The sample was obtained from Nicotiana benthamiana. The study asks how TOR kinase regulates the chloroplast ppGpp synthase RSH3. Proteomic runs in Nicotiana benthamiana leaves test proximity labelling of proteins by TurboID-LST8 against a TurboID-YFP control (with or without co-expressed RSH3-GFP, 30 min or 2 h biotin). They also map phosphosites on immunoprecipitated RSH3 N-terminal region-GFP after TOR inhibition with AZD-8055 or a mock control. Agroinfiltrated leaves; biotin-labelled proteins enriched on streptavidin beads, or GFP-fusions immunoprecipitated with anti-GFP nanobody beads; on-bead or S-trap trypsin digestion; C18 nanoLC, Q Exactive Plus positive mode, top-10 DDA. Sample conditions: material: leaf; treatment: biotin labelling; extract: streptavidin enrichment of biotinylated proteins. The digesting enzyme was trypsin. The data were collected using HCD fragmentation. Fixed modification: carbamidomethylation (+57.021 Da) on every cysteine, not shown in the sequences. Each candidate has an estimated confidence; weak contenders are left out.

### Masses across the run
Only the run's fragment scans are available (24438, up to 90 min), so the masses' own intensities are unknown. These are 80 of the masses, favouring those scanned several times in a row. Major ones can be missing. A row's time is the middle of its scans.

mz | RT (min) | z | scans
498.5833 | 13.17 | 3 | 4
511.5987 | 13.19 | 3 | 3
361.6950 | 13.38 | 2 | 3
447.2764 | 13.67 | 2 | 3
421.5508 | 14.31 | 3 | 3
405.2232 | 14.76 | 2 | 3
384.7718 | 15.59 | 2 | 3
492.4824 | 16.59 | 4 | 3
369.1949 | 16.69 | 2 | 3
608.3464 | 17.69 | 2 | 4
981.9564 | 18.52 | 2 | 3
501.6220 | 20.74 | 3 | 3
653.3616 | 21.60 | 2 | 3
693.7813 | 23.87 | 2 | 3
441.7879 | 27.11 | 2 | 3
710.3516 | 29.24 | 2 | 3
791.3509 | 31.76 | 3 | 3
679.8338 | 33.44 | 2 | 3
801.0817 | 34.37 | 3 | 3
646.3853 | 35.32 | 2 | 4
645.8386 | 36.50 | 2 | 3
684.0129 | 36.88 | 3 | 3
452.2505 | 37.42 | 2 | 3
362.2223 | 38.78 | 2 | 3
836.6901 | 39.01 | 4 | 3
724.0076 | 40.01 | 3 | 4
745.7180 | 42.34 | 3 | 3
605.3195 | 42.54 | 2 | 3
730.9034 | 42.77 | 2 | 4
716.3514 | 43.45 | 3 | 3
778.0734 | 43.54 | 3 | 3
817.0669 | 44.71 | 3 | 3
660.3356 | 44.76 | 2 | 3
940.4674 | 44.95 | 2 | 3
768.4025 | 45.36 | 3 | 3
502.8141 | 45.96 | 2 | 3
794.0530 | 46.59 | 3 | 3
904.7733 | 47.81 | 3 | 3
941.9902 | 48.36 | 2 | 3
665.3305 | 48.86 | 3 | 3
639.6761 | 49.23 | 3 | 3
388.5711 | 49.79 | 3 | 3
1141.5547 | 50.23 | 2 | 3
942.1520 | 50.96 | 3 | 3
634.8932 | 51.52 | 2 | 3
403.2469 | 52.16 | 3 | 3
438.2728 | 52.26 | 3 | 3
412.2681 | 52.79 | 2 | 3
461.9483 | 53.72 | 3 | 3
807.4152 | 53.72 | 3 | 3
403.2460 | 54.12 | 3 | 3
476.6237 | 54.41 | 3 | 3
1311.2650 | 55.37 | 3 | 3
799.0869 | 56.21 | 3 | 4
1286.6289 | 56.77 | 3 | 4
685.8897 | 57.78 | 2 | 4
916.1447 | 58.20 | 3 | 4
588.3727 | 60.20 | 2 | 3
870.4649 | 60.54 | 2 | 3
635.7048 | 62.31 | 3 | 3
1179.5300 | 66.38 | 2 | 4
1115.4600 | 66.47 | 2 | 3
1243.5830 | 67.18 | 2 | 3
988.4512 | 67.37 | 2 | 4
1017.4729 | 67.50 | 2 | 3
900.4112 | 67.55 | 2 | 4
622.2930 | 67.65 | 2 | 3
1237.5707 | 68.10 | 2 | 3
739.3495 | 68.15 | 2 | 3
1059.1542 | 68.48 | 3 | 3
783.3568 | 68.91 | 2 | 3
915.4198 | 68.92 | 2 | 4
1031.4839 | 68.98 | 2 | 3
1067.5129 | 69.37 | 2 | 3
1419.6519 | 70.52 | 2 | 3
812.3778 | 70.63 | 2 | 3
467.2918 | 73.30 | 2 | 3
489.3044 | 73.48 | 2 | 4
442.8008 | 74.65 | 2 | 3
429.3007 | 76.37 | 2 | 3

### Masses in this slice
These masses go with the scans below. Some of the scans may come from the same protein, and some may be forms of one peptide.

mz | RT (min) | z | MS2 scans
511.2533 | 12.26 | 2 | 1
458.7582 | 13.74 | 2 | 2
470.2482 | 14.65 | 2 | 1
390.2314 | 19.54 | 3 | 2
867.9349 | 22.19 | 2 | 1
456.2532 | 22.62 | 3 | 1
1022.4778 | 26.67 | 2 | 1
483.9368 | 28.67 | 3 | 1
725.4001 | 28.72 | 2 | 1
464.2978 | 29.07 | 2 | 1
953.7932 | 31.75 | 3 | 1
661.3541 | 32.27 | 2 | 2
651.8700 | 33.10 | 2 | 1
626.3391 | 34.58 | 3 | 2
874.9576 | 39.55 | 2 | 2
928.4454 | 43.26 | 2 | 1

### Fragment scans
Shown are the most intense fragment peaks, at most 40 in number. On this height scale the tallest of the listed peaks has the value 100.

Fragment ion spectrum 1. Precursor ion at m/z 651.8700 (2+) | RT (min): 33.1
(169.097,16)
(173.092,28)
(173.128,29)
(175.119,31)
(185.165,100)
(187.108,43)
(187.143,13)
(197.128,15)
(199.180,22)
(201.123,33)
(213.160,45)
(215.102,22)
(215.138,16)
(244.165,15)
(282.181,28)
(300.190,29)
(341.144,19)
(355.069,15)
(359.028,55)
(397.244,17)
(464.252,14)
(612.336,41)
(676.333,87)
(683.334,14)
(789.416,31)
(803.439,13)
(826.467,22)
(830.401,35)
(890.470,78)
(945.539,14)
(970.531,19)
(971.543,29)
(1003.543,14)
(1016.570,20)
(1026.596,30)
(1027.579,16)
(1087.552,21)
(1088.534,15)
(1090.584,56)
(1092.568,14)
Marked peaks: {"464.252": "y4", "676.333": "y6", "789.416": "y7", "890.470": "y8", "1003.543": "y9", "1090.584": "y10", "213.160": "b2", "300.190": "b3", "612.336": "y6-CH4SO", "826.467": "y8-CH4SO", "282.181": "b3-H2O", "185.165": "a2", "173.128": "int LS-CO", "187.143": "int IT-CO", "197.128": "int IT-H2O", "201.123": "int LS", "215.138": "int IT"}
Best candidate: VLSITLPDM[Oxidation]GLK - almost certain
From: Probably inactive leucine-rich repeat receptor-like protein kinase At5g48380 (LOC104218927, A0A1U7W0P5, Nicotiana sylvestris)

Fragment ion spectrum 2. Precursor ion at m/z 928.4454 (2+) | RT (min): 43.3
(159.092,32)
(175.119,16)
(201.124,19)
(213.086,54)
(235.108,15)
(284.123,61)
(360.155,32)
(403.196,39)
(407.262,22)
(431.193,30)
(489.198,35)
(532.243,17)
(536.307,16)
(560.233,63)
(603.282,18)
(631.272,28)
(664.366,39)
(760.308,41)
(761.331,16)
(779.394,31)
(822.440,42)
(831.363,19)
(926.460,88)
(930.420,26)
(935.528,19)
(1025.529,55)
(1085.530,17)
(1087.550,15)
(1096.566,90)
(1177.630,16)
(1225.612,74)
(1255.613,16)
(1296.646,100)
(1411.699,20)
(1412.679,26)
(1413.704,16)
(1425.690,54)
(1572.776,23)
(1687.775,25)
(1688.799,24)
Marked peaks: {"407.262": "y3", "536.307": "y4", "664.366": "y5", "779.394": "y6", "926.460": "y7", "1025.529": "y8", "1096.566": "y9", "1225.612": "y10", "1296.646": "y11", "1425.690": "y12", "1572.776": "y13", "1687.775": "y14", "284.123": "b3", "431.193": "b4", "560.233": "b5", "631.272": "b6", "760.308": "b7", "831.363": "b8", "930.420": "b9", "403.196": "a4", "532.243": "a5", "213.086": "int PD", "360.155": "int PDF", "489.198": "int PDFE"}
Best candidate: APDFEAEAVFDQEFIK - almost certain
From: thioredoxin-dependent peroxiredoxin (LOC104217636, A0A1U7VIR8, Nicotiana sylvestris)

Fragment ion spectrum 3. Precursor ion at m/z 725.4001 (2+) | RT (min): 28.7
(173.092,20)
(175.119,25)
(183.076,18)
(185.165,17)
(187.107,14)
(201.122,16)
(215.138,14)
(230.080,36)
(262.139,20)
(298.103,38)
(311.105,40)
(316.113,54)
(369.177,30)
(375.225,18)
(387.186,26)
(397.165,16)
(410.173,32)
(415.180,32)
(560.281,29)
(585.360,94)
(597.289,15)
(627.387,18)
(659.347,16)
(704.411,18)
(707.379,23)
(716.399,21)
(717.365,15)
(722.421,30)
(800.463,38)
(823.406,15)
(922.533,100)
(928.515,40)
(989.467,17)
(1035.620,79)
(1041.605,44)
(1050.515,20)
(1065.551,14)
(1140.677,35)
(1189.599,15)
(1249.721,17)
Marked peaks: {"262.139": "y2", "375.225": "y3", "585.360": "y5", "722.421": "y6", "922.533": "y8", "1035.620": "y9", "1249.721": "y11", "316.113": "b3", "415.180": "b4", "704.411": "y6-H2O", "183.076": "b2-H2O", "298.103": "b3-H2O", "597.289": "b6-H2O", "173.092": "a2", "387.186": "a4", "716.399": "prec-H2O 2+", "201.122": "int IS"}
Best candidate: EADVISLHPILDK - almost certain
From: glycerate dehydrogenase (LOC104231464, A0A1U7X7A4, Nicotiana sylvestris)
Probably co-isolated: YM[Oxidation]VLQGEAGVVIR (2+), giving y1 175.119, b2 311.105, b3 410.173, y8 800.463, y9 928.515, y10 1041.605, y11 1140.677

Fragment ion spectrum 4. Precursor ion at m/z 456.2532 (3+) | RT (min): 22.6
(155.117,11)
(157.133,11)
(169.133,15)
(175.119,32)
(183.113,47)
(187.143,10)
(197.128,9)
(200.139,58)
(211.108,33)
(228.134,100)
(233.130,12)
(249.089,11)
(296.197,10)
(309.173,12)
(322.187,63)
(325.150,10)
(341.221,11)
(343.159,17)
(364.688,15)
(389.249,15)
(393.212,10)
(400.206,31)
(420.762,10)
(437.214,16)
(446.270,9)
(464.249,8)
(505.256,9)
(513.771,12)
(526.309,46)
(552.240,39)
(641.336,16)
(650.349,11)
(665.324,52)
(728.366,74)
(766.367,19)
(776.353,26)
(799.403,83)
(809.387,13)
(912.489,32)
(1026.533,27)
Marked peaks: {"175.119": "y1", "389.249": "y3", "526.309": "y4", "641.336": "y5", "728.366": "y6", "364.688": "y6 2+", "799.403": "y7", "400.206": "y7 2+", "912.489": "y8", "1026.533": "y9", "513.771": "y9 2+", "228.134": "b2", "341.221": "b3", "505.256": "y9-NH3 2+", "211.108": "b2-NH3", "200.139": "a2"}
Best candidate: LNLNLASDHTIR - almost certain
From: Calmodulin-binding transcription activator 2-like (A0AA49XXI4, Nicotiana benthamiana)

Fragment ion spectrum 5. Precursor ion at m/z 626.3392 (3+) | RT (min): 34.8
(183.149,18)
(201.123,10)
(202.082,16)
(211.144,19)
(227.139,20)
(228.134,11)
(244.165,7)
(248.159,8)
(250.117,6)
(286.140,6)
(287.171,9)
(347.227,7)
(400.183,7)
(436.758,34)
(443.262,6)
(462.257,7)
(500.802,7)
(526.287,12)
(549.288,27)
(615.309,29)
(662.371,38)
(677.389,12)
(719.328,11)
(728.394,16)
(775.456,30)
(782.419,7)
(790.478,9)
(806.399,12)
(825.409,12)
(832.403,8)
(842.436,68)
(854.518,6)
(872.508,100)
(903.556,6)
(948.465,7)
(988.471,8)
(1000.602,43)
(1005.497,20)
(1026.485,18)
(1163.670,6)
Marked peaks: {"248.159": "y2", "347.227": "y3", "462.257": "y4", "549.288": "y5", "662.371": "y6", "775.456": "y7", "872.508": "y8", "436.758": "y8 2+", "443.262": "b5", "615.309": "b7", "728.394": "b8", "842.436": "b9", "1005.497": "b10", "825.409": "b9-NH3", "988.471": "b10-NH3", "183.149": "int PL-CO", "201.123": "int IS", "202.082": "int SGG", "211.144": "int PL", "228.134": "int LN", "286.140": "int LGD", "400.183": "int GDLN", "526.287": "int PLISD"}
Best candidate: KSGGLGDLNYPLISDVTK - almost certain
From: thioredoxin-dependent peroxiredoxin (LOC104217636, A0A1U7VIR8, Nicotiana sylvestris)

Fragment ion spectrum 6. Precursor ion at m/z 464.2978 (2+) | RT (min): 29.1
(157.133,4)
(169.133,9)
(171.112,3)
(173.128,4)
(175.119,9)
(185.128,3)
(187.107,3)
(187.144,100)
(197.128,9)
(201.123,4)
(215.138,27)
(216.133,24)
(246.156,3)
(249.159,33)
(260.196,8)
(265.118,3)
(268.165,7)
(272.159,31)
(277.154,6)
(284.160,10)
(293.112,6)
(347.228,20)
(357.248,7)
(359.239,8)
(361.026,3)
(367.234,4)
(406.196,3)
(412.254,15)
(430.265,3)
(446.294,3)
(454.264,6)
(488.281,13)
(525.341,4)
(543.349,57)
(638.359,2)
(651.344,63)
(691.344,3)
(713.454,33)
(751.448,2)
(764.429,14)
Marked peaks: {"260.196": "y2", "347.228": "y3", "446.294": "y4", "543.349": "y5", "713.454": "y7", "215.138": "b2", "272.159": "b3", "525.341": "y5-H2O", "197.128": "b2-H2O", "367.234": "b4-H2O", "187.144": "a2", "171.112": "int LG", "187.107": "int VS", "216.133": "int SK", "268.165": "int GLP", "284.160": "int PVS", "412.254": "int PVSK"}
Best candidate: TLGLPVSKL - almost certain
From: glycerate dehydrogenase (LOC104231464, A0A1U7X7A4, Nicotiana sylvestris)
Probably co-isolated: YLYEIAR (2+), giving y1 175.119, y2 246.156, b2 277.154, y3 359.239, y4 488.281, y5 651.344, y6 764.429

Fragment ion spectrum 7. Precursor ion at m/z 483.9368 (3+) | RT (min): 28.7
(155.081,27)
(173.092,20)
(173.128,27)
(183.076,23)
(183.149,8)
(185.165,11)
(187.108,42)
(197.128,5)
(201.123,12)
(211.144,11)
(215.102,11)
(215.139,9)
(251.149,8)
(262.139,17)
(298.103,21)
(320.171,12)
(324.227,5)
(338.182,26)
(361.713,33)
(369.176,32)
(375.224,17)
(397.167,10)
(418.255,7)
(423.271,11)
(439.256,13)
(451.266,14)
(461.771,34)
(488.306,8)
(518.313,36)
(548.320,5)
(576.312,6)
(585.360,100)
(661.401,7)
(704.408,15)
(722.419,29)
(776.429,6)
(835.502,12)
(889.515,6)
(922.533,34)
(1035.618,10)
The same neutral mass as scan 3, at another charge and at about the same time. The peaks in common include scan 3's y2, y3, y5, y6, y8 and y9.
Marked peaks: {"262.139": "y2", "375.224": "y3", "488.306": "y4", "585.360": "y5", "722.419": "y6", "361.713": "y6 2+", "835.502": "y7", "418.255": "y7 2+", "922.533": "y8", "461.771": "y8 2+", "1035.618": "y9", "518.313": "y9 2+", "704.408": "y6-H2O", "183.076": "b2-H2O", "298.103": "b3-H2O", "397.167": "b4-H2O", "173.092": "a2", "173.128": "int IS-CO", "183.149": "int PI-CO", "187.108": "int DV-CO", "201.123": "int IS", "211.144": "int PI", "215.102": "int DV", "251.149": "int LH", "320.171": "int SLH-H2O", "324.227": "int PIL", "338.182": "int SLH", "439.256": "int PILD", "451.266": "int ISLH"}
Best candidate: EADVISLHPILDK - almost certain
From: glycerate dehydrogenase (LOC104231464, A0A1U7X7A4, Nicotiana sylvestris)

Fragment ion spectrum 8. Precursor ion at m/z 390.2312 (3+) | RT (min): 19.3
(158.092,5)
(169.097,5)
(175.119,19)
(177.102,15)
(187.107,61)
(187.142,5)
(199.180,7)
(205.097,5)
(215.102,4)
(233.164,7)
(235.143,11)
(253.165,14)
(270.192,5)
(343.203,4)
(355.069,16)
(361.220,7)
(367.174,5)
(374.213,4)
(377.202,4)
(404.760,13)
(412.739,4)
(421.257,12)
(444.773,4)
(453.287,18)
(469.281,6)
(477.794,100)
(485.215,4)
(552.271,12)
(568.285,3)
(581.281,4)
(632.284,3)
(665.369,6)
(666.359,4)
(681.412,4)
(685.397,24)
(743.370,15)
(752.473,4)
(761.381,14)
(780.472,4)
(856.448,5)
Marked peaks: {"175.119": "y1", "361.220": "y3", "685.397": "y6", "343.203": "y6 2+", "421.257": "y7 2+", "477.794": "y8 2+", "215.102": "b2", "158.092": "y1-NH3", "412.739": "y7-NH3 2+", "469.281": "y8-NH3 2+", "187.107": "a2", "270.192": "int IR"}
Best candidate: DVIRPNLSVR - almost certain
From: Uncharacterized protein LOC104210604 isoform X1 (LOC104210604, A0A1U7V6I1, Nicotiana sylvestris)

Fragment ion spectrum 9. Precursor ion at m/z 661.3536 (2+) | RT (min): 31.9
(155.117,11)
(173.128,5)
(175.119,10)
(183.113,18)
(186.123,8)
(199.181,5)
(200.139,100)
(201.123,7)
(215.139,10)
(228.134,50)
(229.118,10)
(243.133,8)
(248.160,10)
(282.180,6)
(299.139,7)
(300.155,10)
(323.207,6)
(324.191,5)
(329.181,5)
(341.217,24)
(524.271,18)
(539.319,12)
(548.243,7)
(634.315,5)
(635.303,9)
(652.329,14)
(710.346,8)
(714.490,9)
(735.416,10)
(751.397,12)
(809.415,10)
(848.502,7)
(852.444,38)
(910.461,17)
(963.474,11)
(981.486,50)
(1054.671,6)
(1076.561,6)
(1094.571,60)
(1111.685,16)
Marked peaks: {"248.160": "y2", "524.271": "y4", "652.329": "y5", "751.397": "y6", "852.444": "y7", "981.486": "y8", "1094.571": "y9", "228.134": "b2", "341.217": "b3", "634.315": "y5-H2O", "635.303": "y5-NH3", "963.474": "y8-H2O", "1076.561": "y9-H2O", "323.207": "b3-H2O", "324.191": "b3-NH3", "200.139": "a2", "173.128": "int TV-CO", "183.113": "int TV-H2O", "201.123": "int TV", "215.139": "int LE-CO", "243.133": "int LE", "329.181": "int TVQ"}
Best candidate: NLLETVQFETK - almost certain
From: Protein IQ-DOMAIN 32-like (LOC104248857, A0A1U7YK53, Nicotiana sylvestris)

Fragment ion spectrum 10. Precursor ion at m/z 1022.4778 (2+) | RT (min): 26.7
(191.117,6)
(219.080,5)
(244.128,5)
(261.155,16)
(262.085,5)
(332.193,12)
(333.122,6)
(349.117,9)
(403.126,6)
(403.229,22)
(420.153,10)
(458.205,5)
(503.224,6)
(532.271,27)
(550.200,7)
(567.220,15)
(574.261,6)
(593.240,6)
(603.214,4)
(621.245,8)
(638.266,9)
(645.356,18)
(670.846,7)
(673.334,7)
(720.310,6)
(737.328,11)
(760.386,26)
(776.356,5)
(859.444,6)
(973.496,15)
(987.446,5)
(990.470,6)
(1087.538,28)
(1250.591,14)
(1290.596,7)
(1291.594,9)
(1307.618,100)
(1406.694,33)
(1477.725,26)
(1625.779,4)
Marked peaks: {"261.155": "y2", "332.193": "y3", "403.229": "y4", "645.356": "y6", "760.386": "y7", "859.444": "y8", "973.496": "y9", "1087.538": "y10", "1250.591": "y11", "1307.618": "y12", "1406.694": "y13", "1477.725": "y14", "567.220": "b5", "638.266": "b6", "737.328": "b7", "244.128": "y2-NH3", "1290.596": "y12-NH3", "503.224": "b5-CH4SO", "550.200": "b5-NH3", "574.261": "b6-CH4SO", "673.334": "b7-CH4SO", "720.310": "b7-NH3", "191.117": "a2", "990.470": "prec-CH4SO 2+", "219.080": "int M[Oxidation]A", "262.085": "int NM[Oxidation]", "333.122": "int NM[Oxidation]A", "349.117": "int SNM[Oxidation]", "420.153": "int SNM[Oxidation]A", "1291.594": "y12-NH3 M+1"}
Best candidate: AFSNM[Oxidation]AVGYNNVDVE[Methyl]AANK - less likely; alternatively AFSNM[Oxidation]AVGYNNVD[Methyl]VEAANK - less likely
Too few site-determining ions to place the modification firmly.
From: glycerate dehydrogenase (LOC104231464, A0A1U7X7A4, Nicotiana sylvestris), if the peptide is right

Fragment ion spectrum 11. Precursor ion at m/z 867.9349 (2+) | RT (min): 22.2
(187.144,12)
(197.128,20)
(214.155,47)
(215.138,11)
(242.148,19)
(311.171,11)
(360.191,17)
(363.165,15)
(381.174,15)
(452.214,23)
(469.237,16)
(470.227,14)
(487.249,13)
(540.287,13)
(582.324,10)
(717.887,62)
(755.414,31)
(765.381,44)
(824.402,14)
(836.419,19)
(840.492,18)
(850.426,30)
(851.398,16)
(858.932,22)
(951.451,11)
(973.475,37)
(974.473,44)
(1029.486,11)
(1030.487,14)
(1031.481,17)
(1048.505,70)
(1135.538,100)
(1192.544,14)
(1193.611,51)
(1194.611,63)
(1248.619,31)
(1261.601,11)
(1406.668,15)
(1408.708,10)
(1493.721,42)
Marked peaks: {"836.419": "y7", "951.451": "y8", "1048.505": "y9", "1135.538": "y10", "1248.619": "y11", "1493.721": "y14", "242.148": "b2", "487.249": "b5", "1030.487": "y9-H2O", "1031.481": "y9-NH3", "311.171": "b3-H2O", "469.237": "b5-H2O", "470.227": "b5-NH3", "582.324": "b6-H2O", "214.155": "a2", "858.932": "prec-H2O 2+"}
Best candidate: QISSAISPDQNTQAFK - highly likely
From: Uncharacterized protein LOC104210604 isoform X1 (LOC104210604, A0A1U7V6I1, Nicotiana sylvestris)

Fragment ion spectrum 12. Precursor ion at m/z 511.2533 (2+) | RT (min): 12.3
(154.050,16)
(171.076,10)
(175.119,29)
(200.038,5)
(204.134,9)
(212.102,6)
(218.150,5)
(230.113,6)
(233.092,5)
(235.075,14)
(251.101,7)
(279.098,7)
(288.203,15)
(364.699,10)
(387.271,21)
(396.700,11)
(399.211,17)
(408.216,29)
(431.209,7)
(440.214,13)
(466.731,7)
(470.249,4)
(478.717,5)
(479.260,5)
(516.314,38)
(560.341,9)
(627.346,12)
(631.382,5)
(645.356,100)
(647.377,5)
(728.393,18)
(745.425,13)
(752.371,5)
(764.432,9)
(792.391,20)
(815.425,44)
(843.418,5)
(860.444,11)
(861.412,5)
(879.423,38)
Marked peaks: {"175.119": "y1", "288.203": "y2", "387.271": "y3", "516.314": "y4", "645.356": "y5", "792.391": "y6", "396.700": "y6 2+", "879.423": "y7", "440.214": "y7 2+", "230.113": "b3", "627.346": "y5-H2O", "728.393": "y6-CH4SO", "364.699": "y6-CH4SO 2+", "815.425": "y7-CH4SO", "861.412": "y7-H2O", "408.216": "y7-CH4SO 2+", "431.209": "y7-H2O 2+", "466.731": "y8-H2O 2+", "212.102": "b3-H2O", "235.075": "int SM[Oxidation]"}
Best candidate: AASM[Oxidation]EEVLR - almost certain
From: glycerate dehydrogenase (LOC104231464, A0A1U7X7A4, Nicotiana sylvestris)

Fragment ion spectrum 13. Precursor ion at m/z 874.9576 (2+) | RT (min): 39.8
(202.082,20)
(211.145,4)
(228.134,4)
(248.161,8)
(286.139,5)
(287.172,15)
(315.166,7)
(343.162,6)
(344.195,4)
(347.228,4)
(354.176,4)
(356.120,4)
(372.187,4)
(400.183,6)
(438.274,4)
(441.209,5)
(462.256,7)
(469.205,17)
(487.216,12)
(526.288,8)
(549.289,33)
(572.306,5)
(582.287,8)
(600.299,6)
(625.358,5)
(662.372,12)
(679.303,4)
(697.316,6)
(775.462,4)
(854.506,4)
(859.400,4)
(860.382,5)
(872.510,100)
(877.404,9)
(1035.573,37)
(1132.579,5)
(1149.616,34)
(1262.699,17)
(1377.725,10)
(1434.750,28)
Relative to scan 5, the neutral mass is about 128.10 Da lighter. Recurring here: scan 5's y2, y3, y4, y5, y6, y7 and y8. Shifted by that mass: scan 5's b5 to 315.166 (b4 here), b7 to 487.216 (b6 here), b8 to 600.299 (b7 here), b10 to 877.404 (b9 here).
Marked peaks: {"248.161": "y2", "347.228": "y3", "462.256": "y4", "549.289": "y5", "662.372": "y6", "775.462": "y7", "872.510": "y8", "1035.573": "y9", "1149.616": "y10", "1262.699": "y11", "1377.725": "y12", "1434.750": "y13", "202.082": "b3", "315.166": "b4", "372.187": "b5", "487.216": "b6", "600.299": "b7", "877.404": "b9", "854.506": "y8-H2O", "1132.579": "y10-NH3", "354.176": "b5-H2O", "469.205": "b6-H2O", "582.287": "b7-H2O", "697.316": "b8-NH3", "859.400": "b9-H2O", "860.382": "b9-NH3", "287.172": "a4", "344.195": "a5", "572.306": "a7", "211.145": "int PL", "228.134": "int LN", "286.139": "int LGD", "343.162": "int DLN", "400.183": "int GDLN", "526.288": "int PLISD", "625.358": "int PLISDV"}
Best candidate: SGGLGDLNYPLISDVTK - almost certain
From: thioredoxin-dependent peroxiredoxin (LOC104217636, A0A1U7VIR8, Nicotiana sylvestris)

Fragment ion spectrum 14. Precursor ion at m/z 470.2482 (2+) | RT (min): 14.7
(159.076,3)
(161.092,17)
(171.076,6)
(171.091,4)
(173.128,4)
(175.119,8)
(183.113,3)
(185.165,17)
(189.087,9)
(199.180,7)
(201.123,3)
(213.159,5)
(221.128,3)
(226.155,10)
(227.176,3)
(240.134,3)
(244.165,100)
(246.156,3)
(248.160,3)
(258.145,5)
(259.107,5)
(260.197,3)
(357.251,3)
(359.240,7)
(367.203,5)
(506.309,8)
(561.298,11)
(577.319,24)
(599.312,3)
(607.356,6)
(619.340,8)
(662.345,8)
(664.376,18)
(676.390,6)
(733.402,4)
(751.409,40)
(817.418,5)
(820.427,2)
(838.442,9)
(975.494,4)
Marked peaks: {"175.119": "y1", "246.156": "y2", "359.240": "y3", "506.309": "y4", "607.356": "y5", "664.376": "y6", "751.409": "y7", "838.442": "y8", "189.087": "b2", "733.402": "y7-H2O", "367.203": "y7-H2O 2+", "820.427": "y8-H2O", "171.076": "b2-H2O", "161.092": "a2"}
Best candidate: TSSGTFLAR - almost certain
From: procollagen-proline 4-dioxygenase (LOC104226470, A0A1U7WRB6, Nicotiana sylvestris)

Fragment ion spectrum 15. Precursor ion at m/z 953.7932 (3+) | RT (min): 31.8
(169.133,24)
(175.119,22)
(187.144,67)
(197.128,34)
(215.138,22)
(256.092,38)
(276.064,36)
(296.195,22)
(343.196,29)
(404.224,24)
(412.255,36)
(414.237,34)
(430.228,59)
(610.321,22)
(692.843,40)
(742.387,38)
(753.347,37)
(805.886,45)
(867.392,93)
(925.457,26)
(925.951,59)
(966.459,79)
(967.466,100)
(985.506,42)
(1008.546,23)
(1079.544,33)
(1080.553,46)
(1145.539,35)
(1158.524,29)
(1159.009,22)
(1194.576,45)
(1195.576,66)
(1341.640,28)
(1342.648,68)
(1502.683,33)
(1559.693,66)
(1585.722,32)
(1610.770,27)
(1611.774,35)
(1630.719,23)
Marked peaks: {"430.228": "y4", "985.506": "y9", "1145.539": "y10", "1585.722": "y14", "215.138": "b2", "343.196": "b3", "414.237": "b4", "742.387": "y6-H2O", "197.128": "b2-H2O", "187.144": "a2"}
Best candidate: TLQALQYVQDNPDEVCPAGW[Oxidation]KPGEK - less likely
From: thioredoxin-dependent peroxiredoxin (LOC104217636, A0A1U7VIR8, Nicotiana sylvestris), if the peptide is right

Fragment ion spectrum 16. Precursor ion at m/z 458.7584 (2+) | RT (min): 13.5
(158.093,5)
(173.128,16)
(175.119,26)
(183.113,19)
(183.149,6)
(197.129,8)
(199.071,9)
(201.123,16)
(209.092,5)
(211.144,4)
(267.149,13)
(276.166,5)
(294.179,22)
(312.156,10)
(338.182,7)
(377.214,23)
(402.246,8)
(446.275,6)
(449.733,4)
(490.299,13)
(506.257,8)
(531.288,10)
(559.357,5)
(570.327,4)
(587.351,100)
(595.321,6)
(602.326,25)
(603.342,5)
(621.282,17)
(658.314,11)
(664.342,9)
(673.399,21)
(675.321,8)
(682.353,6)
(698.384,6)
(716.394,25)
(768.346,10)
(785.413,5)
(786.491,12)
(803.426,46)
Marked peaks: {"175.119": "y1", "276.166": "y2", "377.214": "y3", "490.299": "y4", "587.351": "y5", "294.179": "y5 2+", "716.394": "y6", "803.426": "y7", "201.123": "b2", "158.093": "y1-NH3", "570.327": "y5-NH3", "698.384": "y6-H2O", "785.413": "y7-H2O", "183.113": "b2-H2O", "312.156": "b3-H2O", "173.128": "a2", "183.149": "int PI-CO", "211.144": "int PI"}
Best candidate: LSEPITTR - almost certain
From: Protein IQ-DOMAIN 32-like (LOC104248857, A0A1U7YK53, Nicotiana sylvestris)

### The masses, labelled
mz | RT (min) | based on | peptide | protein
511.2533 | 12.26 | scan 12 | AASM[Oxidation]EEVLR | glycerate dehydrogenase (A0A1U7X7A4)
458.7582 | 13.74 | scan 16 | LSEPITTR | Protein IQ-DOMAIN 32-like (A0A1U7YK53)
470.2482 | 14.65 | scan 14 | TSSGTFLAR | procollagen-proline 4-dioxygenase (A0A1U7WRB6)
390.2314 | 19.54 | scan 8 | DVIRPNLSVR | Uncharacterized protein LOC104210604 isoform X1 (A0A1U7V6I1)
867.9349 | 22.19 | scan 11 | QISSAISPDQNTQAFK | Uncharacterized protein LOC104210604 isoform X1 (A0A1U7V6I1)
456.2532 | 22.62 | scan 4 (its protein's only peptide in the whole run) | LNLNLASDHTIR | Calmodulin-binding transcription activator 2-like (A0AA49XXI4) (rests on one peptide)
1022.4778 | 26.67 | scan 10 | AFSNM[Oxidation]AVGYNNVDVE[Methyl]AANK (only a guess) | glycerate dehydrogenase (A0A1U7X7A4), if the peptide is right
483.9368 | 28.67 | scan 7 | EADVISLHPILDK | glycerate dehydrogenase (A0A1U7X7A4)
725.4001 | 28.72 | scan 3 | EADVISLHPILDK | glycerate dehydrogenase (A0A1U7X7A4)
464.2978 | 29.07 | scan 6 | TLGLPVSKL | glycerate dehydrogenase (A0A1U7X7A4)
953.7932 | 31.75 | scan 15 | TLQALQYVQDNPDEVCPAGW[Oxidation]KPGEK (only a guess) | thioredoxin-dependent peroxiredoxin (A0A1U7VIR8), if the peptide is right
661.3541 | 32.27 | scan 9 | NLLETVQFETK | Protein IQ-DOMAIN 32-like (A0A1U7YK53)
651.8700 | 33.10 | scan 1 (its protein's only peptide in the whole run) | VLSITLPDM[Oxidation]GLK | Probably inactive leucine-rich repeat receptor-like protein kinase At5g48380 (A0A1U7W0P5) (rests on one peptide)
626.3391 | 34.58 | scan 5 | KSGGLGDLNYPLISDVTK | thioredoxin-dependent peroxiredoxin (A0A1U7VIR8)
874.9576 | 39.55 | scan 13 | SGGLGDLNYPLISDVTK | thioredoxin-dependent peroxiredoxin (A0A1U7VIR8)
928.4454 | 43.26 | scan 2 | APDFEAEAVFDQEFIK | thioredoxin-dependent peroxiredoxin (A0A1U7VIR8)

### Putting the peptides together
- Scans 2, 5 and 13: 3 peptides of thioredoxin-dependent peroxiredoxin (LOC104217636, A0A1U7VIR8, Nicotiana sylvestris). These scans cover residues 83-98 and 164-181 of its 270 residues. Scan 15 may belong here too.
- Scans 3, 6, 7 and 12: 3 peptides of glycerate dehydrogenase (LOC104231464, A0A1U7X7A4, Nicotiana sylvestris). These scans cover residues 227-248 and 378-386 of its 386 residues. Scan 10 may belong here too.
- Scans 8 and 11: 2 peptides of Uncharacterized protein LOC104210604 isoform X1 (LOC104210604, A0A1U7V6I1, Nicotiana sylvestris). These scans cover residues 158-173 and 228-237 of its 267 residues.
- Scans 9 and 16: 2 peptides of Protein IQ-DOMAIN 32-like (LOC104248857, A0A1U7YK53, Nicotiana sylvestris). These scans cover residues 101-108 and 284-294 of its 753 residues.